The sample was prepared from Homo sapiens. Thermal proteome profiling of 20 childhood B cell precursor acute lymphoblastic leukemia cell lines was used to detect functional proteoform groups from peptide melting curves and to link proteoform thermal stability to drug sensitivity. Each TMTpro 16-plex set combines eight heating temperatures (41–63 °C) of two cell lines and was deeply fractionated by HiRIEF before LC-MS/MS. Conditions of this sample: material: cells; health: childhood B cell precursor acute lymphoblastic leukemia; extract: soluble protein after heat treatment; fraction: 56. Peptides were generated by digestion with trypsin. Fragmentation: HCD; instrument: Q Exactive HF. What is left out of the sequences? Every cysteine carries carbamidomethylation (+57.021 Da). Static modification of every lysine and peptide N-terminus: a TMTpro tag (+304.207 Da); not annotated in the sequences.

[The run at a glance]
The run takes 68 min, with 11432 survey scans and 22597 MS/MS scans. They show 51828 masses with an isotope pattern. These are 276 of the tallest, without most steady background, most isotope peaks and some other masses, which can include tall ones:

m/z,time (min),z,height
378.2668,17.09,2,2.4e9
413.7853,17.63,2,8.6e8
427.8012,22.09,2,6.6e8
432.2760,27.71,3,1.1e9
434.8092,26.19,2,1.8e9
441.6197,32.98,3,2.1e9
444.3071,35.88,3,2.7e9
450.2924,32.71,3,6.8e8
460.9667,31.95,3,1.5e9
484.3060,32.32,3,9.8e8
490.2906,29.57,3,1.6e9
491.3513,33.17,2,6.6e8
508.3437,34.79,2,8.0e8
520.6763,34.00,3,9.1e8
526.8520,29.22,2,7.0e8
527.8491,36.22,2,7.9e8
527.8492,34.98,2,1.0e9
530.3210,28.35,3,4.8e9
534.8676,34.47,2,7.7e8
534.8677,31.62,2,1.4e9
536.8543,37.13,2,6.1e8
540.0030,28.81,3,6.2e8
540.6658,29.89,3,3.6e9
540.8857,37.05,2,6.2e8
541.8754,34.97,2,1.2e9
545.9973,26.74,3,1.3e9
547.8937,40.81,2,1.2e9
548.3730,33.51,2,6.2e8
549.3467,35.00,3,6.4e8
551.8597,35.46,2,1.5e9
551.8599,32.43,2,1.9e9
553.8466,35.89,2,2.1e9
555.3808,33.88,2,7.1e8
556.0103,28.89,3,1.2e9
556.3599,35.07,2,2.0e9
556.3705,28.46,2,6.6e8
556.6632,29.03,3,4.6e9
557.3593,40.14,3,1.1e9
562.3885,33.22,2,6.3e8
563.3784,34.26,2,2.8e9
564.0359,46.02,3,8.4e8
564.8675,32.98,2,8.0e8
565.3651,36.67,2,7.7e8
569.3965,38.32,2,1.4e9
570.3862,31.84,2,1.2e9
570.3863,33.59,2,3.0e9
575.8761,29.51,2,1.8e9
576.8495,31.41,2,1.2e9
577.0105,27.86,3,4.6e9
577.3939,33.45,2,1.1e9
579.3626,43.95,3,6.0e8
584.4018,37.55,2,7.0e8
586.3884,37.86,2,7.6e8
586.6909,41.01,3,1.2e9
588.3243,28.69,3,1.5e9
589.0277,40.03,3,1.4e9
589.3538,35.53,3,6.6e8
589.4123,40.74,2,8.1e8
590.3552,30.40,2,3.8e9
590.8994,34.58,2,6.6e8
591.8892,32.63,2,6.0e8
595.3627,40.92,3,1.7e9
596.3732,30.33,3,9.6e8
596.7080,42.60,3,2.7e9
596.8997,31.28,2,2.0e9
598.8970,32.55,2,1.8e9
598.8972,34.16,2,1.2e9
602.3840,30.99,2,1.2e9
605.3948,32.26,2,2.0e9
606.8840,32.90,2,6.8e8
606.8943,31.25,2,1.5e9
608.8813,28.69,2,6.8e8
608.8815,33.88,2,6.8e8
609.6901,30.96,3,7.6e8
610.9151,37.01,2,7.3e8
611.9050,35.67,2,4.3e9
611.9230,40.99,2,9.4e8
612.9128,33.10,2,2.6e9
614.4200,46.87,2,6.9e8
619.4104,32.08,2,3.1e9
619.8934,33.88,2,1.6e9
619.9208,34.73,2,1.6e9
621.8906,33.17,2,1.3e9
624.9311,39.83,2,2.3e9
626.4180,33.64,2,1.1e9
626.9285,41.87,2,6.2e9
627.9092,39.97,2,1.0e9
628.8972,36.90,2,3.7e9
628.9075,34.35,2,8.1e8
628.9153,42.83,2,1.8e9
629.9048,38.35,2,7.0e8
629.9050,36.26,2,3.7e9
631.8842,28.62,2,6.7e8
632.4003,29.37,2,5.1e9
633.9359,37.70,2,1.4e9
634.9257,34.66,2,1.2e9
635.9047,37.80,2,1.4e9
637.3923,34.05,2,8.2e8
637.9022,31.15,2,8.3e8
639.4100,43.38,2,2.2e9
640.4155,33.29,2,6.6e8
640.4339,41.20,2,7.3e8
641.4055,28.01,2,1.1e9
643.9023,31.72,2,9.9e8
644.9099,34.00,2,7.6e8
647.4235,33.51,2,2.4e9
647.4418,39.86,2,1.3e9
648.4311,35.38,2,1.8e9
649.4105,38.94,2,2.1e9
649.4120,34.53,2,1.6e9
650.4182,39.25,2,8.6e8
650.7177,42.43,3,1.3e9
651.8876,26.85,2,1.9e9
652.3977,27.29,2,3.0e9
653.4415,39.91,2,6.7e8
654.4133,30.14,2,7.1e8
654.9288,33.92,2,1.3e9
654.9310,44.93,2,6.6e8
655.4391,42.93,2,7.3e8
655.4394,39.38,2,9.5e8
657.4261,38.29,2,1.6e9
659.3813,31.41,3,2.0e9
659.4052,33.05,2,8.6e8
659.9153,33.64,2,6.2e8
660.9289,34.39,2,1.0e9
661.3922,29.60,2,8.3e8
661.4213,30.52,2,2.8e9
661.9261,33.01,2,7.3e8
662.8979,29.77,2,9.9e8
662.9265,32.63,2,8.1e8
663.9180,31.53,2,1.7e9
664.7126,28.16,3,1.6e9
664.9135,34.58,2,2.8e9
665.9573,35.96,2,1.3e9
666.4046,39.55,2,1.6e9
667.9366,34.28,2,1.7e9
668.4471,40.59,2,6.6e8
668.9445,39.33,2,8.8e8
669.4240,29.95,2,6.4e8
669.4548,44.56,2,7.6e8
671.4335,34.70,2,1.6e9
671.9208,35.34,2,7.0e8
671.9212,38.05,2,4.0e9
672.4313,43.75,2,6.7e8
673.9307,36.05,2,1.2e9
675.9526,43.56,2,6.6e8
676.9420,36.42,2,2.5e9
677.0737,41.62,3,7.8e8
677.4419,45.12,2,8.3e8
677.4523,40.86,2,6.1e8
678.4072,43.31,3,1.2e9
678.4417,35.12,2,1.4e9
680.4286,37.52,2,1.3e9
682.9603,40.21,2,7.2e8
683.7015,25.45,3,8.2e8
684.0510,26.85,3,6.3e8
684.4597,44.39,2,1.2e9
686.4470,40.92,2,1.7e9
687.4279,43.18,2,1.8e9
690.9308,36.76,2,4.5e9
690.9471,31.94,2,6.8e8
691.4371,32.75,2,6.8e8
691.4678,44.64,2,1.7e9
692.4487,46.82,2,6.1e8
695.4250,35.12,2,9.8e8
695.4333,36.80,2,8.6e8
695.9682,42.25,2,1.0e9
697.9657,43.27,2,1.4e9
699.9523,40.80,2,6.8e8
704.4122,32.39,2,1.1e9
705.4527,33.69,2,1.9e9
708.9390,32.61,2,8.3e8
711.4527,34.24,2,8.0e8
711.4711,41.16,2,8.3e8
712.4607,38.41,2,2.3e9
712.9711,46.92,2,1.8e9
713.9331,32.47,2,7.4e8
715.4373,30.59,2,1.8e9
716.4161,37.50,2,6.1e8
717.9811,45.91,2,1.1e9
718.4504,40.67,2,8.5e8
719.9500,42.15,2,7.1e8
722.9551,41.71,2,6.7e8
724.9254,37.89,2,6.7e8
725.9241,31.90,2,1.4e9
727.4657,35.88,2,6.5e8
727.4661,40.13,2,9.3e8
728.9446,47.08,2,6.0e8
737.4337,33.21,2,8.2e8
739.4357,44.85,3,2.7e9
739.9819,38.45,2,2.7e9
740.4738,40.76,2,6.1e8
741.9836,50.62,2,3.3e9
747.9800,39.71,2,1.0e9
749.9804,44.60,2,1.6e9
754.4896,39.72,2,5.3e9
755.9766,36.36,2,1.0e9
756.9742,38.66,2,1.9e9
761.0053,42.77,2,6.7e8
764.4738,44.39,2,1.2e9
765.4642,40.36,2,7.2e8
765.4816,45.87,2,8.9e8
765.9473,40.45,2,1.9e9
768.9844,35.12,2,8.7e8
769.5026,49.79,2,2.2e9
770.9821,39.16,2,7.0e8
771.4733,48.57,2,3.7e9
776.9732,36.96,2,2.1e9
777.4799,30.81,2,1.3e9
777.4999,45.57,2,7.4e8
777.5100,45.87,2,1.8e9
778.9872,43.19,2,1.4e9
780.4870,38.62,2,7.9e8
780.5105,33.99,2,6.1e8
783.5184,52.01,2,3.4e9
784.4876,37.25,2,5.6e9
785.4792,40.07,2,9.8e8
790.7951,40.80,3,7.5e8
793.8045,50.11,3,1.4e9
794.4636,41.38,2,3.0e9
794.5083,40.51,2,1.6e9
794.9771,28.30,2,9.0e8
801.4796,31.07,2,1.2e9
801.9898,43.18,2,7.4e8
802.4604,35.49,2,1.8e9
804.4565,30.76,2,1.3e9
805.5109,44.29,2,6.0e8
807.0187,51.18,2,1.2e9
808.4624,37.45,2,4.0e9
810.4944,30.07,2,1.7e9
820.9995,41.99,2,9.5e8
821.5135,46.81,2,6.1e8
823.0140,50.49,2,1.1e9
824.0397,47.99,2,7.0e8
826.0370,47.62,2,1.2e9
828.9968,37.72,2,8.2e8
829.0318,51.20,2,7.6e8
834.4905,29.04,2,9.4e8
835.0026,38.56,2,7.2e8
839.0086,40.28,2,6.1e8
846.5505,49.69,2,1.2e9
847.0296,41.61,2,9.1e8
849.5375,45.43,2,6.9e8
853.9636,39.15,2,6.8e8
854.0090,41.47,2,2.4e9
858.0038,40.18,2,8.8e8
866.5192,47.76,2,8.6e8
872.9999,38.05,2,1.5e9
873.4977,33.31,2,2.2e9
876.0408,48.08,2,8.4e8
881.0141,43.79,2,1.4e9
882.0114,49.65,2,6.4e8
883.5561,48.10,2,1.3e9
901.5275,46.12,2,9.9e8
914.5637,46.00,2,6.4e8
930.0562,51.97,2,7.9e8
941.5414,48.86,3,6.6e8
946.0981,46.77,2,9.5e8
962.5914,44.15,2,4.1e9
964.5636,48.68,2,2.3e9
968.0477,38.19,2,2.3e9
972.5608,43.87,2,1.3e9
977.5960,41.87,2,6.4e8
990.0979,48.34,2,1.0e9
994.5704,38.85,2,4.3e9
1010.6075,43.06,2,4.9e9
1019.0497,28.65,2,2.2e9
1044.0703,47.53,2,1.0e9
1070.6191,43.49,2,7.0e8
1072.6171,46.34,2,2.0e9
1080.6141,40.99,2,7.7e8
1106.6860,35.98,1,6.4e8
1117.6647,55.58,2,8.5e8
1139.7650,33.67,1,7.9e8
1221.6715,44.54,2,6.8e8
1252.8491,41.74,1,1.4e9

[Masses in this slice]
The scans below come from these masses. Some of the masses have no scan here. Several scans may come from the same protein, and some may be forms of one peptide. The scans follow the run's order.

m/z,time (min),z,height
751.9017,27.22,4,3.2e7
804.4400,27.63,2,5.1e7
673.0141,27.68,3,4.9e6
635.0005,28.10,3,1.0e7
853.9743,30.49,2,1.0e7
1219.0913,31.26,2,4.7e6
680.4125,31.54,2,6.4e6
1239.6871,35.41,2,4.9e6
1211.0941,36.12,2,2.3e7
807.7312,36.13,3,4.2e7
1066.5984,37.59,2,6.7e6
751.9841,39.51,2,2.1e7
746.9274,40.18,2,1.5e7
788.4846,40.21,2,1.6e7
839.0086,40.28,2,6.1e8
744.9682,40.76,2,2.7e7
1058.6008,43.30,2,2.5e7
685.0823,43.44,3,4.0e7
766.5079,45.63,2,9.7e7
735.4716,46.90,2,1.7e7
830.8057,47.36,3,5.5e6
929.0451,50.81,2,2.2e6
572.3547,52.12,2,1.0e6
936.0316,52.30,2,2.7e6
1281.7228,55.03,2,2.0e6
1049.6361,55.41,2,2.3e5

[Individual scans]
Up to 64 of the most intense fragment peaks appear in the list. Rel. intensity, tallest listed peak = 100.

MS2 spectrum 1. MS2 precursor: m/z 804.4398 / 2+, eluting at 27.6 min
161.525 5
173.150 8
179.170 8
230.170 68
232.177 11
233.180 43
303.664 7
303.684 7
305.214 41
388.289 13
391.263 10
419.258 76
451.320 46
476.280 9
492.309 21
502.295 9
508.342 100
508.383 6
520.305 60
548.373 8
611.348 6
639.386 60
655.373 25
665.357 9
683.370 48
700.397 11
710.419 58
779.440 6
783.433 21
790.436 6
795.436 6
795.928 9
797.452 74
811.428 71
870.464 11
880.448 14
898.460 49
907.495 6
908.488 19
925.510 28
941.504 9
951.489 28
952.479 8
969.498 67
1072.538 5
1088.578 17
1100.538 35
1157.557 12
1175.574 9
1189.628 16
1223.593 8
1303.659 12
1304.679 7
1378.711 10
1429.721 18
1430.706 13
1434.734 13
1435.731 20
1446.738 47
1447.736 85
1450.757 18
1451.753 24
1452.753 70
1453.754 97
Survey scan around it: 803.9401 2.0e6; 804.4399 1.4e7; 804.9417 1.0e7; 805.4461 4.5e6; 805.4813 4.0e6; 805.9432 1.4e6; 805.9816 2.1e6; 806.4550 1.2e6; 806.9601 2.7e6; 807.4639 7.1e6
Candidate sequences:
1) NTYQSAMGK (99%)
Peak annotations: 451.320 [y1+]; 508.342 [y2+]; 639.386 [y3+]; 710.419 [y4+]; 797.452 [y5+]; 925.510 [y6+]; 1088.578 [y7+]; 1189.628 [y8+]; 419.258 [b1+]; 520.305 [b2+]; 683.370 [b3+]; 811.428 [b4+]; 898.460 [b5+]; 969.498 [b6+]; 1100.538 [b7+]; 1157.557 [b8+]; 779.440 [y5-H2O+]; 907.495 [y6-H2O+]; 908.488 [y6-NH3+]; 502.295 [b2-H2O+]; 665.357 [b3-H2O+]; 880.448 [b5-H2O+]; 951.489 [b6-H2O+]; 952.479 [b6-NH3+]; 391.263 [a1+]; 492.309 [a2+]; 655.373 [a3+]; 783.433 [a4+]; 870.464 [a5+]; 941.504 [a6+]; 1072.538 [a7+]; 795.436 [prec-H2O++]; 795.928 [prec-NH3++]; 305.214 [intact tag]

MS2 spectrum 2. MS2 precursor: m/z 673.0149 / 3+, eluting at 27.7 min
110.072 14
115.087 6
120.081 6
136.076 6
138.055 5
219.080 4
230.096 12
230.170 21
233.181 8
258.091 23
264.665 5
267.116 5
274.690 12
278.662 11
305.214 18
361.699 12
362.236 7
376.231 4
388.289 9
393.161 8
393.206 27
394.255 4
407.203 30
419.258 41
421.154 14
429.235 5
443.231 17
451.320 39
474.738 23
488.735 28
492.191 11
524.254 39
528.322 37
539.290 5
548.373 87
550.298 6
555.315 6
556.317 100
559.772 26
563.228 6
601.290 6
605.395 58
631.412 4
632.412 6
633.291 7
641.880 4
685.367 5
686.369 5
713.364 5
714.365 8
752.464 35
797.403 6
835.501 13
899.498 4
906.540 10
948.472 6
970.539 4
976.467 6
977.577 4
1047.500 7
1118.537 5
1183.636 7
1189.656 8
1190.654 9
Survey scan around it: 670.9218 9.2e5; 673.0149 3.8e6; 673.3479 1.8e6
Candidate sequences:
1) NHPCYAAM(ox)FGPK (99%)
Peak annotations: 451.320 [y1+]; 548.373 [y2+]; 274.690 [y2++]; 605.395 [y3+]; 752.464 [y4+]; 899.498 [y5+]; 970.539 [y6+]; 419.258 [b1+]; 556.317 [b2+]; 278.662 [b2++]; 407.203 [b4++]; 976.467 [b5+]; 488.735 [b5++]; 1047.500 [b6+]; 524.254 [b6++]; 1118.537 [b7+]; 559.772 [b7++]; 633.291 [b8++]; 835.501 [y5-CH4SO+]; 906.540 [y6-CH4SO+]; 977.577 [y7-CH4SO+]; 539.290 [b2-NH3+]; 528.322 [a2+]; 948.472 [a5+]; 219.080 [internal AM(ox)]; 230.096 [internal PC-CO]; 258.091 [internal PC]; 421.154 [internal PCY]; 492.191 [internal PCYA]; 563.228 [internal PCYAA]; 110.072 [imm. H]; 120.081 [imm. F]; 136.076 [imm. Y]; 305.214 [intact tag]

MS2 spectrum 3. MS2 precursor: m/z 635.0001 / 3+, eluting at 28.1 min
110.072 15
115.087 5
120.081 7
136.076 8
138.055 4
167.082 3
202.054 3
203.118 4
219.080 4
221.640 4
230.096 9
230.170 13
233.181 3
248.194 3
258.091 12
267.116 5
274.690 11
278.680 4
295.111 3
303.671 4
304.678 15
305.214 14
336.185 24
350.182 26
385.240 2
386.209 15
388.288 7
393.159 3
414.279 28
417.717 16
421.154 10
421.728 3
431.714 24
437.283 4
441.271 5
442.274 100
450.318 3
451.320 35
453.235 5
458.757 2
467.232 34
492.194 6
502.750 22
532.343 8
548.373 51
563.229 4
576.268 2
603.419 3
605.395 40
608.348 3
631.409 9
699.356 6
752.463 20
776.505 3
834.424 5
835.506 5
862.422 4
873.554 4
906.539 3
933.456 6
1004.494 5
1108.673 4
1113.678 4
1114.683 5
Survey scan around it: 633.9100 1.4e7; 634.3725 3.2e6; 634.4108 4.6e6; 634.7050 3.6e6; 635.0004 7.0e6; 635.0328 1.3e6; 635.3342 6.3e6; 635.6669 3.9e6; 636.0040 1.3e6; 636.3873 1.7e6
Against scan 2, this peptide measures about 114.04 Da lighter. Recurring here: that scan's y1+, y2+, y2++, y3+ and y4+. Shifted by that mass, divided by the ion's charge: scan 2's b2+ to 442.274 (b1+ here), b2++ to 221.640 (b1++ here), b4++ to 350.182 (b3++ here), b5+ to 862.422 (b4+ here), b5++ to 431.714 (b4++ here).
Candidate sequences:
1) HPCYAAM(ox)FGPK (99%)
Peak annotations: 451.320 [y1+]; 548.373 [y2+]; 274.690 [y2++]; 605.395 [y3+]; 752.463 [y4+]; 442.274 [b1+]; 221.640 [b1++]; 699.356 [b3+]; 350.182 [b3++]; 862.422 [b4+]; 431.714 [b4++]; 933.456 [b5+]; 467.232 [b5++]; 1004.494 [b6+]; 502.750 [b6++]; 576.268 [b7++]; 835.506 [y5-CH4SO+]; 906.539 [y6-CH4SO+]; 414.279 [a1+]; 834.424 [a4+]; 219.080 [internal AM(ox)]; 230.096 [internal PC-CO]; 258.091 [internal PC]; 267.116 [internal M(ox)F-CO]; 295.111 [internal M(ox)F]; 421.154 [internal PCY]; 492.194 [internal PCYA]; 563.229 [internal PCYAA]; 110.072 [imm. H]; 120.081 [imm. F]; 136.076 [imm. Y]; 305.214 [intact tag]

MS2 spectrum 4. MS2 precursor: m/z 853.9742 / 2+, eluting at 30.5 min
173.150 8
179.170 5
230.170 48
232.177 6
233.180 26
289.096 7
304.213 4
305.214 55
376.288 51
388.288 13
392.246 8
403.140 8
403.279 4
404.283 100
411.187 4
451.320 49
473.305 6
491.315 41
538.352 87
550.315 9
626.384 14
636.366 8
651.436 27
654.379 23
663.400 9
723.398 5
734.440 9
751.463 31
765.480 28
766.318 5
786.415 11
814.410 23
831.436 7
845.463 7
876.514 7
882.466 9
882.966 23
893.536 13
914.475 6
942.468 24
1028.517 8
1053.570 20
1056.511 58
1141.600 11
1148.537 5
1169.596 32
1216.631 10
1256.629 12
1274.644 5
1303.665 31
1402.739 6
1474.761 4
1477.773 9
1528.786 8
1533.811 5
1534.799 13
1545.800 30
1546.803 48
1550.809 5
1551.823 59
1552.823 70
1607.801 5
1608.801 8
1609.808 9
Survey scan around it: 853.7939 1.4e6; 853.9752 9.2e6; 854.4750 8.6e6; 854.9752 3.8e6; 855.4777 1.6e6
Candidate sequences:
1) VSYCQNISK (99%)
Peak annotations: 451.320 [y1+]; 538.352 [y2+]; 651.436 [y3+]; 765.480 [y4+]; 893.536 [y5+]; 1053.570 [y6+]; 1216.631 [y7+]; 1303.665 [y8+]; 404.283 [b1+]; 491.315 [b2+]; 654.379 [b3+]; 814.410 [b4+]; 942.468 [b5+]; 1056.511 [b6+]; 1169.596 [b7+]; 1256.629 [b8+]; 876.514 [y5-NH3+]; 473.305 [b2-H2O+]; 636.366 [b3-H2O+]; 376.288 [a1+]; 626.384 [a3+]; 786.415 [a4+]; 914.475 [a5+]; 1028.517 [a6+]; 1141.600 [a7+]; 845.463 [prec-NH3++]; 289.096 [internal CQ]; 403.140 [internal CQN]; 305.214 [intact tag]

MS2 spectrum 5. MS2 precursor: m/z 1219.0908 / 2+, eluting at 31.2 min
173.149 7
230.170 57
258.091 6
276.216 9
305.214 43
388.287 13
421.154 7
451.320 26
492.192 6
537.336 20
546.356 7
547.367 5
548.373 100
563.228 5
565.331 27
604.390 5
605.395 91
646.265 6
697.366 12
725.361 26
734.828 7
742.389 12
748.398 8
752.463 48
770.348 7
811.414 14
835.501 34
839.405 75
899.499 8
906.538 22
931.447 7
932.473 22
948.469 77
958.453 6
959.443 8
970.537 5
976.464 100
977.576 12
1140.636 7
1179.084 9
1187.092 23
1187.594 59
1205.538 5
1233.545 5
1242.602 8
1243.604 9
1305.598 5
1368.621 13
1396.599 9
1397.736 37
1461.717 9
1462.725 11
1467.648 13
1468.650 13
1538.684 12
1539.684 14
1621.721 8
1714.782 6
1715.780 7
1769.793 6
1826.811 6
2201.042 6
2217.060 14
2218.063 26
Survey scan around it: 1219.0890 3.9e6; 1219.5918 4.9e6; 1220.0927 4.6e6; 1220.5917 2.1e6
Relative to scan 2, this peptide measures about 420.14 Da heavier. The peaks in common include that scan's y1+, y2+, y3+, y4+, y5+ and y6+. Moved by the same mass: that scan's b1+ to 839.405 (b4+ here), b2+ to 976.464 (b5+ here), b5+ to 1396.599 (b8+ here), b6+ to 1467.648 (b9+ here), b7+ to 1538.684 (b10+ here).
Candidate sequences:
1) PYCNHPCYAAM(ox)FGPK (99%)
Peak annotations: 451.320 [y1+]; 548.373 [y2+]; 605.395 [y3+]; 752.463 [y4+]; 899.499 [y5+]; 970.537 [y6+]; 1461.717 [y10+]; 565.331 [b2+]; 725.361 [b3+]; 839.405 [b4+]; 976.464 [b5+]; 1233.545 [b7+]; 1396.599 [b8+]; 1467.648 [b9+]; 1538.684 [b10+]; 835.501 [y5-CH4SO+]; 906.538 [y6-CH4SO+]; 977.576 [y7-CH4SO+]; 1140.636 [y8-CH4SO+]; 958.453 [b5-H2O+]; 959.443 [b5-NH3+]; 1621.721 [b11-CH4SO+]; 537.336 [a2+]; 697.366 [a3+]; 811.414 [a4+]; 948.469 [a5+]; 1368.621 [a8+]; 1187.092 [prec-CH4SO++]; 258.091 [internal PC]; 421.154 [internal PCY]; 492.192 [internal PCYA]; 563.228 [internal PCYAA]; 305.214 [intact tag]; 1187.594 [prec-CH4SO++ iso1]; 1462.725 [y10+ iso1]; 1468.650 [b9+ iso1]; 1539.684 [b10+ iso1]

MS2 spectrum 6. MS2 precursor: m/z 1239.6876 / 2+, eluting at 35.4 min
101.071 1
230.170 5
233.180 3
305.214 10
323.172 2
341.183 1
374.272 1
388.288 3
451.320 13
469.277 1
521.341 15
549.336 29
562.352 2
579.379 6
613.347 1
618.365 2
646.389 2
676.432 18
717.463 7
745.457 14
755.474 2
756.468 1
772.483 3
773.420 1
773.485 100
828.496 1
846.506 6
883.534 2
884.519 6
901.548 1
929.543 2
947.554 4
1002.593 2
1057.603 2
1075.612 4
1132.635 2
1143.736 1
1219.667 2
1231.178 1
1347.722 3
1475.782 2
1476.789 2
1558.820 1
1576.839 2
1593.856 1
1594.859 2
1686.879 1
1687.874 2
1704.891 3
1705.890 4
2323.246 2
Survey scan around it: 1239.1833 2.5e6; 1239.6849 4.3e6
Candidate sequences:
1) PFPVTTQGSQQTQPPQK selected as M+1 (99%)
Peak annotations: 451.320 [y1+]; 579.379 [y2+]; 676.432 [y3+]; 773.485 [y4+]; 901.548 [y5+]; 1002.593 [y6+]; 549.336 [b2+]; 646.389 [b3+]; 745.457 [b4+]; 846.506 [b5+]; 947.554 [b6+]; 1075.612 [b7+]; 1132.635 [b8+]; 1219.667 [b9+]; 1347.722 [b10+]; 1475.782 [b11+]; 1576.839 [b12+]; 1704.891 [b13+]; 562.352 [y2-NH3+]; 755.474 [y4-H2O+]; 884.519 [y5-NH3+]; 828.496 [b5-H2O+]; 929.543 [b6-H2O+]; 1057.603 [b7-H2O+]; 1558.820 [b12-H2O+]; 1686.879 [b13-H2O+]; 1687.874 [b13-NH3+]; 374.272 [a1+]; 521.341 [a2+]; 717.463 [a4+]; 323.172 [internal QPP]; 101.071 [imm. Q]; 305.214 [intact tag]; 1476.789 [b11+ iso1]; 1705.890 [b13+ iso1]

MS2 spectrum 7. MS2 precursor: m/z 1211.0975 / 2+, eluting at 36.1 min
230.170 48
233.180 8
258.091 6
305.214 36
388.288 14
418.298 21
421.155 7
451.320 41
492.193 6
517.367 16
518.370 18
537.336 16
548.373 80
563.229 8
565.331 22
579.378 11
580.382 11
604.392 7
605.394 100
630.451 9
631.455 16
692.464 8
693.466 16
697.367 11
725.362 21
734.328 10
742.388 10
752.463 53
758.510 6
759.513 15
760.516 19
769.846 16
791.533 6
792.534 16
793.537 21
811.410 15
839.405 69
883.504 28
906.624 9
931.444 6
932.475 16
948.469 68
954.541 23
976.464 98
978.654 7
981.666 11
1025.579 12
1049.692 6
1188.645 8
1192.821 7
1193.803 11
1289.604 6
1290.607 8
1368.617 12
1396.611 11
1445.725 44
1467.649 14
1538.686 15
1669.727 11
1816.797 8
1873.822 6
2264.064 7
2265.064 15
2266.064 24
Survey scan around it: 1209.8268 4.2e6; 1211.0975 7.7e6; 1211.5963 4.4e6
Against scan 5, the neutral mass is about 15.99 Da lighter. Shared peaks include that scan's b5+, b8+, b9+, b10+, y1+, y2+, y3+ and y4+. Moved by the same mass: scan 5's y5+ to 883.504, y6+ to 954.541, y10+ to 1445.725.
Candidate sequences:
1) PYCNHPCYAAMFGPK (99%)
Peak annotations: 451.320 [y1+]; 548.373 [y2+]; 605.394 [y3+]; 752.463 [y4+]; 883.504 [y5+]; 954.541 [y6+]; 1025.579 [y7+]; 1188.645 [y8+]; 1445.725 [y10+]; 565.331 [b2+]; 725.362 [b3+]; 839.405 [b4+]; 976.464 [b5+]; 1396.611 [b8+]; 1467.649 [b9+]; 734.328 [b9++]; 1538.686 [b10+]; 769.846 [b10++]; 1669.727 [b11+]; 1816.797 [b12+]; 1873.822 [b13+]; 537.336 [a2+]; 697.367 [a3+]; 811.410 [a4+]; 948.469 [a5+]; 1368.617 [a8+]; 258.091 [internal PC]; 421.155 [internal PCY]; 492.193 [internal PCYA]; 563.229 [internal PCYAA]; 305.214 [intact tag]

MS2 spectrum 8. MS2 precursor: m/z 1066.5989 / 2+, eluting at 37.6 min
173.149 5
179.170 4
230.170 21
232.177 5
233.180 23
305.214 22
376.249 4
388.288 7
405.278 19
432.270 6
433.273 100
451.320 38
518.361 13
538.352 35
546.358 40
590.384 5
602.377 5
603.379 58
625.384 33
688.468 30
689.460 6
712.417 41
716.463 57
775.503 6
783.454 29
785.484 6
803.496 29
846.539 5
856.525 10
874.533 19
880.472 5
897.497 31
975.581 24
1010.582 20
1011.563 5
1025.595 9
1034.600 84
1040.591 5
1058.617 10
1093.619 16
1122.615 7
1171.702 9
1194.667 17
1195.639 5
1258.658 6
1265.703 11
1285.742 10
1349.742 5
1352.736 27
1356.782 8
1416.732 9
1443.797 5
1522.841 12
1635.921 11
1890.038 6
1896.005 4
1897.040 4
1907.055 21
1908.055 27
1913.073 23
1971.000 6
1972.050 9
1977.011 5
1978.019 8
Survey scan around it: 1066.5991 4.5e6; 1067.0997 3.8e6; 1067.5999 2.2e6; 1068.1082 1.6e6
Candidate sequences:
1) QLGISATM(ox)LNASSSK (99%)
Peak annotations: 451.320 [y1+]; 538.352 [y2+]; 625.384 [y3+]; 712.417 [y4+]; 783.454 [y5+]; 897.497 [y6+]; 1010.582 [y7+]; 1258.658 [y9+]; 1416.732 [y11+]; 433.273 [b1+]; 546.358 [b2+]; 603.379 [b3+]; 716.463 [b4+]; 803.496 [b5+]; 874.533 [b6+]; 975.581 [b7+]; 1122.615 [b8+]; 1349.742 [b10+]; 880.472 [y6-NH3+]; 1093.619 [y8-CH4SO+]; 1194.667 [y9-CH4SO+]; 1265.703 [y10-CH4SO+]; 1352.736 [y11-CH4SO+]; 1522.841 [y13-CH4SO+]; 1635.921 [y14-CH4SO+]; 785.484 [b5-H2O+]; 856.525 [b6-H2O+]; 1058.617 [b8-CH4SO+]; 1171.702 [b9-CH4SO+]; 1285.742 [b10-CH4SO+]; 1356.782 [b11-CH4SO+]; 405.278 [a1+]; 518.361 [a2+]; 688.468 [a4+]; 775.503 [a5+]; 846.539 [a6+]; 1034.600 [prec-CH4SO++]; 305.214 [intact tag]

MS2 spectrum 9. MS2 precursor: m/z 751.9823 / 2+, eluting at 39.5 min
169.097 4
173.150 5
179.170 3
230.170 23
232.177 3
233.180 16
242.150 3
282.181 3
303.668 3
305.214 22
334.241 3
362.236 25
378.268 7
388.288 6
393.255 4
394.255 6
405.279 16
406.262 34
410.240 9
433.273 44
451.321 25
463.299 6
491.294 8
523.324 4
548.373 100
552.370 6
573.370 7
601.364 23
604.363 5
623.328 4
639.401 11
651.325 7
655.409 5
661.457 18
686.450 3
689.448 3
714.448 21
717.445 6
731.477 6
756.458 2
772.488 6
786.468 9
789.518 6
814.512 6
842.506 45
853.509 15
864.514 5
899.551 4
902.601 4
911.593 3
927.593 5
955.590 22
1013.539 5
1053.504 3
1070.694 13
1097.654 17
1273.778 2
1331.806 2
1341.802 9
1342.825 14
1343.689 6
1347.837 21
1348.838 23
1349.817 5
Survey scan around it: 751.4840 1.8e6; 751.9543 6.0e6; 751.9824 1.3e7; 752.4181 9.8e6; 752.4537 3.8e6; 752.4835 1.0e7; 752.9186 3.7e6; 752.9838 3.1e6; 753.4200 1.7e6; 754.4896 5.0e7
Candidate sequences:
1) GAPALQLPK (99%)
Peak annotations: 451.321 [y1+]; 548.373 [y2+]; 661.457 [y3+]; 789.518 [y4+]; 902.601 [y5+]; 1070.694 [y7+]; 362.236 [b1+]; 433.273 [b2+]; 601.364 [b4+]; 714.448 [b5+]; 842.506 [b6+]; 955.590 [b7+]; 772.488 [y4-NH3+]; 334.241 [a1+]; 405.279 [a2+]; 573.370 [a4+]; 686.450 [a5+]; 814.512 [a6+]; 927.593 [a7+]; 169.097 [internal AP]; 242.150 [internal LQ]; 282.181 [internal PAL]; 410.240 [internal PALQ]; 523.324 [internal PALQL]; 305.214 [intact tag]

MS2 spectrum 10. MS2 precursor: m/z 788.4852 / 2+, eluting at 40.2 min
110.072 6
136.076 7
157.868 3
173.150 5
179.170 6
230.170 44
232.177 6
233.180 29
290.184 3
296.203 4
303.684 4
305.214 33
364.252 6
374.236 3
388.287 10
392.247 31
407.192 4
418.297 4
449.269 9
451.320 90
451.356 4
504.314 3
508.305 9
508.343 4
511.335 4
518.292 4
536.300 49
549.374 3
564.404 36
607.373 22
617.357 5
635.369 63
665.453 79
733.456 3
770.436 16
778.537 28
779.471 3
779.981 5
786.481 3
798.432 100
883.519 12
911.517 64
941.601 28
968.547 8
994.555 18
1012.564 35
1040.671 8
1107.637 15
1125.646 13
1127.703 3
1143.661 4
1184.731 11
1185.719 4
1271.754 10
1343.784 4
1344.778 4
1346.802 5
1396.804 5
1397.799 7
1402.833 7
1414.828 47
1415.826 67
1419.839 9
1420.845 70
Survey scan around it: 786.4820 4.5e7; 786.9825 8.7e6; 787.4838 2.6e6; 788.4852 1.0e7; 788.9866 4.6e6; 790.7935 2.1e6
Candidate sequences:
1) SGSVYITLK (99%)
Peak annotations: 451.320 [y1+]; 564.404 [y2+]; 665.453 [y3+]; 778.537 [y4+]; 941.601 [y5+]; 1040.671 [y6+]; 1127.703 [y7+]; 1184.731 [y8+]; 392.247 [b1+]; 449.269 [b2+]; 536.300 [b3+]; 635.369 [b4+]; 798.432 [b5+]; 911.517 [b6+]; 1012.564 [b7+]; 1125.646 [b8+]; 518.292 [b3-H2O+]; 617.357 [b4-H2O+]; 994.555 [b7-H2O+]; 1107.637 [b8-H2O+]; 364.252 [a1+]; 508.305 [a3+]; 607.373 [a4+]; 770.436 [a5+]; 883.519 [a6+]; 407.192 [internal GSVY]; 136.076 [imm. Y]; 305.214 [intact tag]

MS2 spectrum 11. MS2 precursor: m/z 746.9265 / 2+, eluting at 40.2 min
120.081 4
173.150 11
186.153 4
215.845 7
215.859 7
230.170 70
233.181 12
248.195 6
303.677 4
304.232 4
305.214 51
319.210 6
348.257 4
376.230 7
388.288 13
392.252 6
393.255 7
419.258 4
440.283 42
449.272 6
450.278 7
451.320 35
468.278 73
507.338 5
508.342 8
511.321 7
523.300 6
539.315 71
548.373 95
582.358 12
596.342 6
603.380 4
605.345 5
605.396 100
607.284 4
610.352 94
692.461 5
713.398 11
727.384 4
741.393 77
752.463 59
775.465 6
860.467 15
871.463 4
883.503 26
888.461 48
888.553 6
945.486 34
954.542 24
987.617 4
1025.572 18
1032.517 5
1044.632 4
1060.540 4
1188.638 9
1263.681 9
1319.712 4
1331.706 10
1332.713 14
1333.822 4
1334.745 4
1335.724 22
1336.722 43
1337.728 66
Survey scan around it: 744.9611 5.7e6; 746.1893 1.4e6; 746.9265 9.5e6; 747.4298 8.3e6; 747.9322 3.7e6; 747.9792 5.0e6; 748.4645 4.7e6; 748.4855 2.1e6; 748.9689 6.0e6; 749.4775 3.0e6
Against scan 7, the neutral mass is about 928.34 Da lighter. Shared peaks include that scan's y1+, y2+, y3+, y4+, y5+, y6+ and y7+. Shifted by that mass: that scan's b8+ to 468.278 (b1+ here), b9+ to 539.315 (b2+ here), b10+ to 610.352 (b3+ here), b11+ to 741.393 (b4+ here), b12+ to 888.461 (b5+ here).
Candidate sequences:
1) YAAMFGPK (99%)
Peak annotations: 451.320 [y1+]; 548.373 [y2+]; 605.396 [y3+]; 752.463 [y4+]; 883.503 [y5+]; 954.542 [y6+]; 1025.572 [y7+]; 468.278 [b1+]; 539.315 [b2+]; 610.352 [b3+]; 741.393 [b4+]; 888.461 [b5+]; 945.486 [b6+]; 440.283 [a1+]; 511.321 [a2+]; 582.358 [a3+]; 713.398 [a4+]; 860.467 [a5+]; 120.081 [imm. F]; 305.214 [intact tag]

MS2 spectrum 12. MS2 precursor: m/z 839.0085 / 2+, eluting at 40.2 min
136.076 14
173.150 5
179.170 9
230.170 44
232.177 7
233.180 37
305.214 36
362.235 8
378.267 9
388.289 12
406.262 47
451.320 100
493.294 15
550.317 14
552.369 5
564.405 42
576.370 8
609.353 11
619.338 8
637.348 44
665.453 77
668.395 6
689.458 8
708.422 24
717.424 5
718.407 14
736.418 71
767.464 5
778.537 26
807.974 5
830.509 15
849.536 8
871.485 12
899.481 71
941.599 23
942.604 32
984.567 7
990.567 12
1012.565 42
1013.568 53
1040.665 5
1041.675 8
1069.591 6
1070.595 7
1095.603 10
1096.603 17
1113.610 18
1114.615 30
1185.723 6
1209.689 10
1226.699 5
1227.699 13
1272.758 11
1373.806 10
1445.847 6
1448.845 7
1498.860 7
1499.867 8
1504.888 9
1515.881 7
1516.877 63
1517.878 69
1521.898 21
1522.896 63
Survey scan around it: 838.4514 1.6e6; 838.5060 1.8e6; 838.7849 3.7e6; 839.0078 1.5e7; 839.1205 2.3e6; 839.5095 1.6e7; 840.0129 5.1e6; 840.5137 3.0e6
Relative to scan 10, this peptide measures about 101.05 Da heavier. The peaks in common include scan 10's y1+, y2+, y3+, y4+, y5+ and y6+. Moved by the same mass: scan 10's b1+ to 493.294 (b2+ here), b2+ to 550.317 (b3+ here), b3+ to 637.348 (b4+ here), b4+ to 736.418 (b5+ here), b5+ to 899.481 (b6+ here).
Candidate sequences:
1) TSGSVYITLK (99%)
Peak annotations: 451.320 [y1+]; 564.405 [y2+]; 665.453 [y3+]; 778.537 [y4+]; 941.599 [y5+]; 1040.665 [y6+]; 406.262 [b1+]; 493.294 [b2+]; 550.317 [b3+]; 637.348 [b4+]; 736.418 [b5+]; 899.481 [b6+]; 1012.565 [b7+]; 1113.610 [b8+]; 1226.699 [b9+]; 619.338 [b4-H2O+]; 718.407 [b5-H2O+]; 1095.603 [b8-H2O+]; 378.267 [a1+]; 609.353 [a4+]; 708.422 [a5+]; 871.485 [a6+]; 984.567 [a7+]; 136.076 [imm. Y]; 305.214 [intact tag]; 1013.568 [b7+ iso1]

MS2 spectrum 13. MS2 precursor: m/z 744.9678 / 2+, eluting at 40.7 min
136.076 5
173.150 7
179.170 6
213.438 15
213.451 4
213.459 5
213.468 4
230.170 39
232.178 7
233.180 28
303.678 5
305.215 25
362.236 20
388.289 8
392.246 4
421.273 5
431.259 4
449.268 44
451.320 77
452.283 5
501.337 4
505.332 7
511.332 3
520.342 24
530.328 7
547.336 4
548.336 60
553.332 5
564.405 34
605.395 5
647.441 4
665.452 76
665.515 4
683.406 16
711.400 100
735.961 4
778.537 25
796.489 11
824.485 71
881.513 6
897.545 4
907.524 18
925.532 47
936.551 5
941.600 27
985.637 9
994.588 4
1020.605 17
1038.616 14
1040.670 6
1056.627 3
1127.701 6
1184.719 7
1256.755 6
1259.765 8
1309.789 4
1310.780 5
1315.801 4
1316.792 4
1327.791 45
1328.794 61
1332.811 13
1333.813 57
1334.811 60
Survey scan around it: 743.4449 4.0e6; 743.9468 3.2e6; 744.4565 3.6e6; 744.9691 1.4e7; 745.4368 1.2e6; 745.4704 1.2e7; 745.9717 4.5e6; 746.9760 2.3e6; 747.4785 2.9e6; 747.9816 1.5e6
Against scan 10, the neutral mass is about 87.03 Da lighter. Recurring here: scan 10's y1+, y2+, y3+, y4+, y5+, y6+ and y7+. Moved by the same mass: that scan's b2+ to 362.236 (b1+ here), b3+ to 449.268 (b2+ here), b4+ to 548.336 (b3+ here), b5+ to 711.400 (b4+ here), b6+ to 824.485 (b5+ here).
Candidate sequences:
1) GSVYITLK (99%)
Peak annotations: 451.320 [y1+]; 564.405 [y2+]; 665.452 [y3+]; 778.537 [y4+]; 941.600 [y5+]; 1040.670 [y6+]; 1127.701 [y7+]; 362.236 [b1+]; 449.268 [b2+]; 548.336 [b3+]; 711.400 [b4+]; 824.485 [b5+]; 925.532 [b6+]; 1038.616 [b7+]; 647.441 [y3-H2O+]; 431.259 [b2-H2O+]; 530.328 [b3-H2O+]; 907.524 [b6-H2O+]; 1020.605 [b7-H2O+]; 421.273 [a2+]; 520.342 [a3+]; 683.406 [a4+]; 796.489 [a5+]; 735.961 [prec-H2O++]; 136.076 [imm. Y]; 305.215 [intact tag]

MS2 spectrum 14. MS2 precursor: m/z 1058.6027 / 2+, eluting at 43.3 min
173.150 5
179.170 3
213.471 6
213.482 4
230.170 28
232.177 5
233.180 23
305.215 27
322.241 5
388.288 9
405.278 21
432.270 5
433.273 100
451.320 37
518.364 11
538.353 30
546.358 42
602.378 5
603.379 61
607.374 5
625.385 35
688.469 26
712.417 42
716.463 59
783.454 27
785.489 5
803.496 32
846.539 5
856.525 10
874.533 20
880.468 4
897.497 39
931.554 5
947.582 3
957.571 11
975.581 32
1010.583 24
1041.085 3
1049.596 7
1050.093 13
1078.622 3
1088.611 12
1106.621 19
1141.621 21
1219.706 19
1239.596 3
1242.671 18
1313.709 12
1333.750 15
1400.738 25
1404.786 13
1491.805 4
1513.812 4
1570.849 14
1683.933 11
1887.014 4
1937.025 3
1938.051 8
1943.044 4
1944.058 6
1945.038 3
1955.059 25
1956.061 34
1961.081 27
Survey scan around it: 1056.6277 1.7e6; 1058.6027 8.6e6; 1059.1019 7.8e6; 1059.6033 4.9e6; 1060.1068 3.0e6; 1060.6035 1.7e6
Relative to scan 8, the neutral mass is about 15.99 Da lighter. The peaks in common include scan 8's b7+, y1+, y2+, y3+, y4+, y5+, y6+ and y7+. Moved by the same mass: scan 8's b8+ to 1106.621, b10+ to 1333.750, y9+ to 1242.671, y11+ to 1400.738.
Candidate sequences:
1) QLGISATMLNASSSK (99%)
Peak annotations: 451.320 [y1+]; 538.353 [y2+]; 625.385 [y3+]; 712.417 [y4+]; 783.454 [y5+]; 897.497 [y6+]; 1010.583 [y7+]; 1141.621 [y8+]; 1242.671 [y9+]; 1313.709 [y10+]; 1400.738 [y11+]; 1513.812 [y12+]; 1570.849 [y13+]; 1683.933 [y14+]; 433.273 [b1+]; 546.358 [b2+]; 603.379 [b3+]; 716.463 [b4+]; 803.496 [b5+]; 874.533 [b6+]; 975.581 [b7+]; 1106.621 [b8+]; 1219.706 [b9+]; 1333.750 [b10+]; 1404.786 [b11+]; 1491.805 [b12+]; 607.374 [y3-H2O+]; 880.468 [y6-NH3+]; 785.489 [b5-H2O+]; 856.525 [b6-H2O+]; 957.571 [b7-H2O+]; 1088.611 [b8-H2O+]; 405.278 [a1+]; 518.364 [a2+]; 688.469 [a4+]; 846.539 [a6+]; 947.582 [a7+]; 1078.622 [a8+]; 1049.596 [prec-H2O++]; 1050.093 [prec-NH3++]; 305.215 [intact tag]

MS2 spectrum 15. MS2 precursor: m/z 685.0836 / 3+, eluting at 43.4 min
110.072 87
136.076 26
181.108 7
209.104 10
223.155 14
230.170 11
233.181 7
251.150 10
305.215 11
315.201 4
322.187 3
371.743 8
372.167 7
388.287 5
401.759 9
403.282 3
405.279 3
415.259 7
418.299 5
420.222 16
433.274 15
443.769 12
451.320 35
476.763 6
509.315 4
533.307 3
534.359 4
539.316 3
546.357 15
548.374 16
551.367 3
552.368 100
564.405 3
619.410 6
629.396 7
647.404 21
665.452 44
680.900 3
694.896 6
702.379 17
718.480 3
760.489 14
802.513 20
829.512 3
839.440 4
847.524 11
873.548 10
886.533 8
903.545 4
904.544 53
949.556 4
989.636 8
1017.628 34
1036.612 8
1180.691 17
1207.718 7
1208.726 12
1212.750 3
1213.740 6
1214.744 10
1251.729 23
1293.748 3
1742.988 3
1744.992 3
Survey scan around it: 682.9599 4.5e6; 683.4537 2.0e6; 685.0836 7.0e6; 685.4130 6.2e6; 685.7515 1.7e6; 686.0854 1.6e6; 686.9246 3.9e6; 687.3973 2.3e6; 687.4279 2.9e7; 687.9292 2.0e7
Candidate sequences:
1) QLTLSGIYAHITK (99%)
Peak annotations: 451.320 [y1+]; 552.368 [y2+]; 665.452 [y3+]; 802.513 [y4+]; 401.759 [y4++]; 873.548 [y5+]; 1036.612 [y6+]; 1293.748 [y9+]; 433.274 [b1+]; 546.357 [b2+]; 647.404 [b3+]; 760.489 [b4+]; 847.524 [b5+]; 904.544 [b6+]; 1017.628 [b7+]; 1180.691 [b8+]; 1251.729 [b9+]; 694.896 [b10++]; 534.359 [y2-H2O+]; 629.396 [b3-H2O+]; 829.512 [b5-H2O+]; 886.533 [b6-H2O+]; 405.279 [a1+]; 619.410 [a3+]; 989.636 [a7+]; 181.108 [internal AH-CO]; 209.104 [internal AH]; 223.155 [internal HI-CO]; 251.150 [internal HI]; 322.187 [internal AHI]; 372.167 [internal YAH]; 110.072 [imm. H]; 136.076 [imm. Y]; 305.215 [intact tag]

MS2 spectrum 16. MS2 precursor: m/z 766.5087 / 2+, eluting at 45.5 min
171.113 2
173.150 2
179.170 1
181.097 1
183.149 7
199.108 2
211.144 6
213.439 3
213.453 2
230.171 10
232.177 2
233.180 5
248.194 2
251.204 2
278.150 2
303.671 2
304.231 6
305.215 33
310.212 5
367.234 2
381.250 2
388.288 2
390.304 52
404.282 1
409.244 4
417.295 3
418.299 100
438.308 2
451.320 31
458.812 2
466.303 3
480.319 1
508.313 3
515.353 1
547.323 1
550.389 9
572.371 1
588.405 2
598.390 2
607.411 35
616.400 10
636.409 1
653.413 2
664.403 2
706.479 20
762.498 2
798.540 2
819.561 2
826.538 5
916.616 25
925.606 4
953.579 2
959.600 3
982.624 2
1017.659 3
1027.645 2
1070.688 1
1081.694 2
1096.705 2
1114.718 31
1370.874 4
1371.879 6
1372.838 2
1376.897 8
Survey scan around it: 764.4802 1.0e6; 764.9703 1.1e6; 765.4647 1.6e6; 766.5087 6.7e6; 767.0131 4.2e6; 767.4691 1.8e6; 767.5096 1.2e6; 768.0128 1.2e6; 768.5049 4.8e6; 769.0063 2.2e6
Candidate sequences:
1) IPTPIVGVK (99%)
Peak annotations: 451.320 [y1+]; 550.389 [y2+]; 607.411 [y3+]; 706.479 [y4+]; 819.561 [y5+]; 916.616 [y6+]; 458.812 [y6++]; 1017.659 [y7+]; 1114.718 [y8+]; 418.299 [b1+]; 515.353 [b2+]; 616.400 [b3+]; 826.538 [b5+]; 925.606 [b6+]; 982.624 [b7+]; 1081.694 [b8+]; 1096.705 [y8-H2O+]; 598.390 [b3-H2O+]; 390.304 [a1+]; 588.405 [a3+]; 798.540 [a5+]; 171.113 [internal PT-CO]; 181.097 [internal PT-H2O]; 183.149 [internal PI-CO]; 199.108 [internal PT]; 211.144 [internal PI]; 310.212 [internal PIV]; 367.234 [internal PIVG]; 409.244 [internal PTPI]; 466.303 [internal PIVGV]; 508.313 [internal PTPIV]; 305.215 [intact tag]

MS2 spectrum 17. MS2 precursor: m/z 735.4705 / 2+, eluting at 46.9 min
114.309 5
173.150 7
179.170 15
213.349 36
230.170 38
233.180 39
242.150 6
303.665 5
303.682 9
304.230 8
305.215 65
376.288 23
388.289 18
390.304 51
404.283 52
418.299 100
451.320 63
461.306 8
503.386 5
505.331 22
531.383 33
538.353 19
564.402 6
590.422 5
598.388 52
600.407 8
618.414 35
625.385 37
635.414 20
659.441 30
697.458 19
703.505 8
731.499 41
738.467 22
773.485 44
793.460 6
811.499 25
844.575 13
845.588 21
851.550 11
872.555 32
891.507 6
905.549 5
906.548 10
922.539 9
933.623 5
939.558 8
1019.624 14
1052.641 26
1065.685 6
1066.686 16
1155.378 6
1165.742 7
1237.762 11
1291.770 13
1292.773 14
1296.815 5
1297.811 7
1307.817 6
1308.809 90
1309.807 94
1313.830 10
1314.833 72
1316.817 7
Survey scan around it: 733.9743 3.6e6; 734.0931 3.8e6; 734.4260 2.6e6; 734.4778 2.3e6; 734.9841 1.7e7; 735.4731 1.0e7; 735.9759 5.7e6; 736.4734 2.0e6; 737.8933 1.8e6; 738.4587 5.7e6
Candidate sequences:
1) ILQNVFK (99%)
Peak annotations: 451.320 [y1+]; 598.388 [y2+]; 697.458 [y3+]; 811.499 [y4+]; 939.558 [y5+]; 1052.641 [y6+]; 418.299 [b1+]; 531.383 [b2+]; 659.441 [b3+]; 773.485 [b4+]; 872.555 [b5+]; 1019.624 [b6+]; 922.539 [y5-NH3+]; 390.304 [a1+]; 503.386 [a2+]; 305.215 [intact tag]

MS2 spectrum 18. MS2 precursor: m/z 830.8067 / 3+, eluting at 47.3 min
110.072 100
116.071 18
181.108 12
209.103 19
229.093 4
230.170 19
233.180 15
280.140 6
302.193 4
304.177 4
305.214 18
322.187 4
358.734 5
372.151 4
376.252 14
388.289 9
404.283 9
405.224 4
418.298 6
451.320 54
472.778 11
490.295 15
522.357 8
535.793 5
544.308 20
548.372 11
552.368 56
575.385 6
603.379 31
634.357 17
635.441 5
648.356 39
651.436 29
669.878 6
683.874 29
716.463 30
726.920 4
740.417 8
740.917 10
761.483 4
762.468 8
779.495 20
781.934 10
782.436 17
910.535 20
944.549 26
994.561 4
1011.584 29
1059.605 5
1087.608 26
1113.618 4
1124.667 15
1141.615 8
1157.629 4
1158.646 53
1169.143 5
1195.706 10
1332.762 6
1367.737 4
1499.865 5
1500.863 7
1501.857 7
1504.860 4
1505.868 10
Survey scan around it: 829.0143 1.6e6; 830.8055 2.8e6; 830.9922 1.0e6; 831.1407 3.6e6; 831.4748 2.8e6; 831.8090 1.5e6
Candidate sequences:
1) ANLLNNE(me)AHAITMQVTK (90%)
Peak annotations: 451.320 [y1+]; 552.368 [y2+]; 651.436 [y3+]; 779.495 [y4+]; 910.535 [y5+]; 1011.584 [y6+]; 1124.667 [y7+]; 1195.706 [y8+]; 1332.762 [y9+]; 376.252 [b1+]; 490.295 [b2+]; 603.379 [b3+]; 716.463 [b4+]; 944.549 [b6+]; 1087.608 [b7+]; 1158.646 [b8+]; 648.356 [b9++]; 683.874 [b10++]; 740.417 [b11++]; 761.483 [y4-H2O+]; 762.468 [y4-NH3+]; 994.561 [y6-NH3+]; 1141.615 [b8-NH3+]; 781.934 [b12-H2O++]; 575.385 [a3+]; 1059.605 [a7+]; 181.108 [internal AH-CO]; 209.103 [internal AH]; 229.093 [internal NN]; 280.140 [internal AHA]; 322.187 [internal HAI]; 372.151 [internal NNE(me)]; 110.072 [imm. H]; 305.214 [intact tag]; 740.917 [b11++ iso1]; 782.436 [b12-H2O++ iso1]

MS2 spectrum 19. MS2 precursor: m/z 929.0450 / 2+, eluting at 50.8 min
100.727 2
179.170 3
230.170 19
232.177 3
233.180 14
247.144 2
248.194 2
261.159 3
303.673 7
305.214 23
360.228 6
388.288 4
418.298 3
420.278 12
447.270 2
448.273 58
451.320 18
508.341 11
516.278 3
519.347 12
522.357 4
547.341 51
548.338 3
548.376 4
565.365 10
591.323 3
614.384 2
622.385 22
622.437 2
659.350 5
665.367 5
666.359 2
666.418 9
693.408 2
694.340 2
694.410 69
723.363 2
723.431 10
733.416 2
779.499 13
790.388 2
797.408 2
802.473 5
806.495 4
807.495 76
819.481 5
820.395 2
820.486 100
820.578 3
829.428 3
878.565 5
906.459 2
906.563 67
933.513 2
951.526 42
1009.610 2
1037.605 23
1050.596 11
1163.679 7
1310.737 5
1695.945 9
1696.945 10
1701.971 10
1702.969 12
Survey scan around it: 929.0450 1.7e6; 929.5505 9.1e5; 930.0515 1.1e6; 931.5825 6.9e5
Candidate sequences:
1) E(me)VFLVMPTGGGK (90%)
Peak annotations: 451.320 [y1+]; 508.341 [y2+]; 565.365 [y3+]; 622.385 [y4+]; 723.431 [y5+]; 820.486 [y6+]; 951.526 [y7+]; 1050.596 [y8+]; 1163.679 [y9+]; 1310.737 [y10+]; 448.273 [b1+]; 547.341 [b2+]; 694.410 [b3+]; 807.495 [b4+]; 906.563 [b5+]; 1037.605 [b6+]; 548.338 [y3-NH3+]; 802.473 [y6-H2O+]; 933.513 [y7-H2O+]; 420.278 [a1+]; 519.347 [a2+]; 666.418 [a3+]; 779.499 [a4+]; 878.565 [a5+]; 1009.610 [a6+]; 247.144 [internal VF]; 261.159 [internal FL]; 360.228 [internal VFL]; 305.214 [intact tag]

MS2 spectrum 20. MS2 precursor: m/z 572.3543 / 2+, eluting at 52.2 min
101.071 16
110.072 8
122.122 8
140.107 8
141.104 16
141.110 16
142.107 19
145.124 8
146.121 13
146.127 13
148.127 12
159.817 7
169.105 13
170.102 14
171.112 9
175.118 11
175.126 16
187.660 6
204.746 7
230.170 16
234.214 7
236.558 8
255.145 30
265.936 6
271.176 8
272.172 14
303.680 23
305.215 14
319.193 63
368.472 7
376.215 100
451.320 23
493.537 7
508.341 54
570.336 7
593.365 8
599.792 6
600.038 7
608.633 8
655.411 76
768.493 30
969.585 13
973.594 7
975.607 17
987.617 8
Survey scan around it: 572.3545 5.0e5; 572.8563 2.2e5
Candidate sequences: no confident match

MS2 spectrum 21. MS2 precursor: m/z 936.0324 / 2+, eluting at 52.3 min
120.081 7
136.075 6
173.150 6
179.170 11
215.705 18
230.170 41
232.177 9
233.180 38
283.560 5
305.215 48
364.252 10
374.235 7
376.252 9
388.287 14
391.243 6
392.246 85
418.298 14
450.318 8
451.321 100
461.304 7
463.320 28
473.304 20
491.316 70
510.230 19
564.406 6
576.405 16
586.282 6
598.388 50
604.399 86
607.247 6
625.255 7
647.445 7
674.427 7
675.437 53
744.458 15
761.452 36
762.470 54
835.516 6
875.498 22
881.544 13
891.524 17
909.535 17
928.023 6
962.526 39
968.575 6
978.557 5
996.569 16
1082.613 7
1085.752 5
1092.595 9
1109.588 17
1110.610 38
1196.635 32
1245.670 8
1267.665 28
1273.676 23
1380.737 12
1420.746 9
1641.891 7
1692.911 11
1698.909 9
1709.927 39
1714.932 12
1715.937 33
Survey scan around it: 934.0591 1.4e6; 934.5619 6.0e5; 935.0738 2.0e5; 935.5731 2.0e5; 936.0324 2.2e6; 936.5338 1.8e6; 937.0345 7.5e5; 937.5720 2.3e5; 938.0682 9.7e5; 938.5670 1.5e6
Candidate sequences:
1) SVLASFSNYFK (99%)
Peak annotations: 451.321 [y1+]; 598.388 [y2+]; 761.452 [y3+]; 875.498 [y4+]; 962.526 [y5+]; 1109.588 [y6+]; 1196.635 [y7+]; 1267.665 [y8+]; 392.246 [b1+]; 491.316 [b2+]; 604.399 [b3+]; 675.437 [b4+]; 762.470 [b5+]; 909.535 [b6+]; 996.569 [b7+]; 1110.610 [b8+]; 1273.676 [b9+]; 1420.746 [b10+]; 473.304 [b2-H2O+]; 744.458 [b5-H2O+]; 891.524 [b6-H2O+]; 978.557 [b7-H2O+]; 1092.595 [b8-H2O+]; 364.252 [a1+]; 463.320 [a2+]; 576.405 [a3+]; 647.445 [a4+]; 881.544 [a6+]; 968.575 [a7+]; 1082.613 [a8+]; 120.081 [imm. F]; 136.075 [imm. Y]; 305.215 [intact tag]

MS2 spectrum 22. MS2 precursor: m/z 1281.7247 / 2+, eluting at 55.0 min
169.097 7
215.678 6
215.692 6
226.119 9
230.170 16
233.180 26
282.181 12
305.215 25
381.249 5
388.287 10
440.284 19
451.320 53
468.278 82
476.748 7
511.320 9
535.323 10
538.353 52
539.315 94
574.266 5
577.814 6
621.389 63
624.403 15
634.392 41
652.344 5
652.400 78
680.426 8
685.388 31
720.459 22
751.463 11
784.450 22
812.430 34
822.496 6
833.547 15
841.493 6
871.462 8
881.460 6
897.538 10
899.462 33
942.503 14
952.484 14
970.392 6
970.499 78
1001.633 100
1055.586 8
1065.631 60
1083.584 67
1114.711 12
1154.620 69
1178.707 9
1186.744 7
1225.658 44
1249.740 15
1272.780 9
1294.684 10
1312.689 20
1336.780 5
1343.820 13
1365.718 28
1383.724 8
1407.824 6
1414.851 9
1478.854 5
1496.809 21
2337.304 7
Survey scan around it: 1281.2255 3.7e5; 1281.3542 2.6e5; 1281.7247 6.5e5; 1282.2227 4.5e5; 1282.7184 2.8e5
Candidate sequences:
1) YAICSALAASALPALVM(ox)SK selected as M+1 (99%)
Peak annotations: 451.320 [y1+]; 538.353 [y2+]; 685.388 [y3+]; 784.450 [y4+]; 897.538 [y5+]; 1065.631 [y7+]; 1178.707 [y8+]; 1336.780 [y10+]; 1407.824 [y11+]; 1478.854 [y12+]; 468.278 [b1+]; 539.315 [b2+]; 652.400 [b3+]; 812.430 [b4+]; 899.462 [b5+]; 970.499 [b6+]; 1083.584 [b7+]; 1154.620 [b8+]; 1225.658 [b9+]; 1312.689 [b10+]; 1383.724 [b11+]; 1496.809 [b12+]; 621.389 [y3-CH4SO+]; 720.459 [y4-CH4SO+]; 833.547 [y5-CH4SO+]; 1001.633 [y7-CH4SO+]; 1114.711 [y8-CH4SO+]; 1272.780 [y10-CH4SO+]; 1343.820 [y11-CH4SO+]; 1414.851 [y12-CH4SO+]; 634.392 [b3-H2O+]; 881.460 [b5-H2O+]; 952.484 [b6-H2O+]; 1294.684 [b10-H2O+]; 1365.718 [b11-H2O+]; 440.284 [a1+]; 511.320 [a2+]; 624.403 [a3+]; 871.462 [a5+]; 942.503 [a6+]; 1055.586 [a7+]; 169.097 [internal PA]; 282.181 [internal ALP]; 381.249 [internal PALV]; 305.215 [intact tag]

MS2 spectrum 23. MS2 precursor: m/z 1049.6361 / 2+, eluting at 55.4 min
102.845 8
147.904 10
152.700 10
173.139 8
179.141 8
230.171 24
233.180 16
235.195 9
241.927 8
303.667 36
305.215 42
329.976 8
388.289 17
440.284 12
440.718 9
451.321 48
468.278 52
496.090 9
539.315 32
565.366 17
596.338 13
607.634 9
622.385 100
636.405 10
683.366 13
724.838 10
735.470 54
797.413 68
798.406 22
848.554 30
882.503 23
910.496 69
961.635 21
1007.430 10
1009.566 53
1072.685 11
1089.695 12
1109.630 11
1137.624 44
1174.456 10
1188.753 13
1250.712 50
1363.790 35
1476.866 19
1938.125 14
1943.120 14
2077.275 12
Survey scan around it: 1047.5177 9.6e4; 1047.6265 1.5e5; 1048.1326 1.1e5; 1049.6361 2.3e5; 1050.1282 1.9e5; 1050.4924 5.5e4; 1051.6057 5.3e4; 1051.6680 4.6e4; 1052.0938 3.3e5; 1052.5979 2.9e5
Candidate sequences:
1) YAGSNIVQLLIGNK (90%)
Peak annotations: 451.321 [y1+]; 565.366 [y2+]; 622.385 [y3+]; 735.470 [y4+]; 848.554 [y5+]; 961.635 [y6+]; 1089.695 [y7+]; 468.278 [b1+]; 539.315 [b2+]; 596.338 [b3+]; 683.366 [b4+]; 797.413 [b5+]; 910.496 [b6+]; 1009.566 [b7+]; 1137.624 [b8+]; 1250.712 [b9+]; 1363.790 [b10+]; 1476.866 [b11+]; 440.284 [a1+]; 882.503 [a6+]; 1109.630 [a8+]; 305.215 [intact tag]

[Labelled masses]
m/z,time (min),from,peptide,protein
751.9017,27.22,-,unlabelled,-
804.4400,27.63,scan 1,NTYQSAMGK,POLR2B
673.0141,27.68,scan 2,NHPCYAAM(ox)FGPK,CRIP1
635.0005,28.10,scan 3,HPCYAAM(ox)FGPK,CRIP1
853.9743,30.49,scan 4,VSYCQNISK,RECQL
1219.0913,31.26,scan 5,PYCNHPCYAAM(ox)FGPK,CRIP1
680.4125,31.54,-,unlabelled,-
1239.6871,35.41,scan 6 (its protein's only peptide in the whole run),PFPVTTQGSQQTQPPQK selected as M+1,PAPOLA (rests on one peptide)
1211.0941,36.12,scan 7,PYCNHPCYAAMFGPK,CRIP1
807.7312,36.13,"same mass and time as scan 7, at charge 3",PYCNHPCYAAMFGPK,CRIP1
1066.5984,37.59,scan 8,QLGISATM(ox)LNASSSK,RECQL
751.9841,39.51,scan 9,GAPALQLPK,FOXK1
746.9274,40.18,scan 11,YAAMFGPK,CRIP1
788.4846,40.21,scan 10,SGSVYITLK,SRP14
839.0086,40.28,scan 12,TSGSVYITLK,SRP14
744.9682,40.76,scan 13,GSVYITLK,SRP14
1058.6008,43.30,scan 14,QLGISATMLNASSSK,RECQL
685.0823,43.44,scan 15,QLTLSGIYAHITK,FOXK1
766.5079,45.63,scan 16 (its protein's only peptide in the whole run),IPTPIVGVK,PAPOLA (rests on one peptide)
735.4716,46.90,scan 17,ILQNVFK,RECQL
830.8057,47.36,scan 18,ANLLNNE(me)AHAITMQVTK,RECQL
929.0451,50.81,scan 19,E(me)VFLVMPTGGGK,RECQL
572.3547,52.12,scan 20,unlabelled,-
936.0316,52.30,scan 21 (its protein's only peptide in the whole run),SVLASFSNYFK,ZBTB2 (rests on one peptide)
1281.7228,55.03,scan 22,YAICSALAASALPALVM(ox)SK selected as M+1,RPL4
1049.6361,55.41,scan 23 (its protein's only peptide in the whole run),YAGSNIVQLLIGNK,RAB43 (rests on one peptide)

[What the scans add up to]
- Scans 2, 3, 5, 7 and 11: 4 peptides of Cysteine-rich protein 1 (CRIP1, P50238). These scans cover residues 50-64 of its 77 residues.
- Scans 4, 8, 14, 17, 18 and 19: 5 peptides of ATP-dependent DNA helicase Q1 (RECQL, P46063). These scans cover residues 82-88, 108-119, 153-167, 444-452 and 576-592 of its 649 residues.
- Scans 6 and 16: 2 peptides of Poly(A) polymerase alpha (PAPOLA, P51003). These scans cover residues 2-18 and 642-650 of its 745 residues.
- Scans 9 and 15: 2 peptides of Forkhead box protein K1 (FOXK1, P85037). These scans cover residues 178-186 and 325-337 of its 733 residues.
- Scans 10, 12 and 13: 3 peptides of Signal recognition particle 14 kDa protein (SRP14, P37108). These scans cover residues 22-31 of its 136 residues.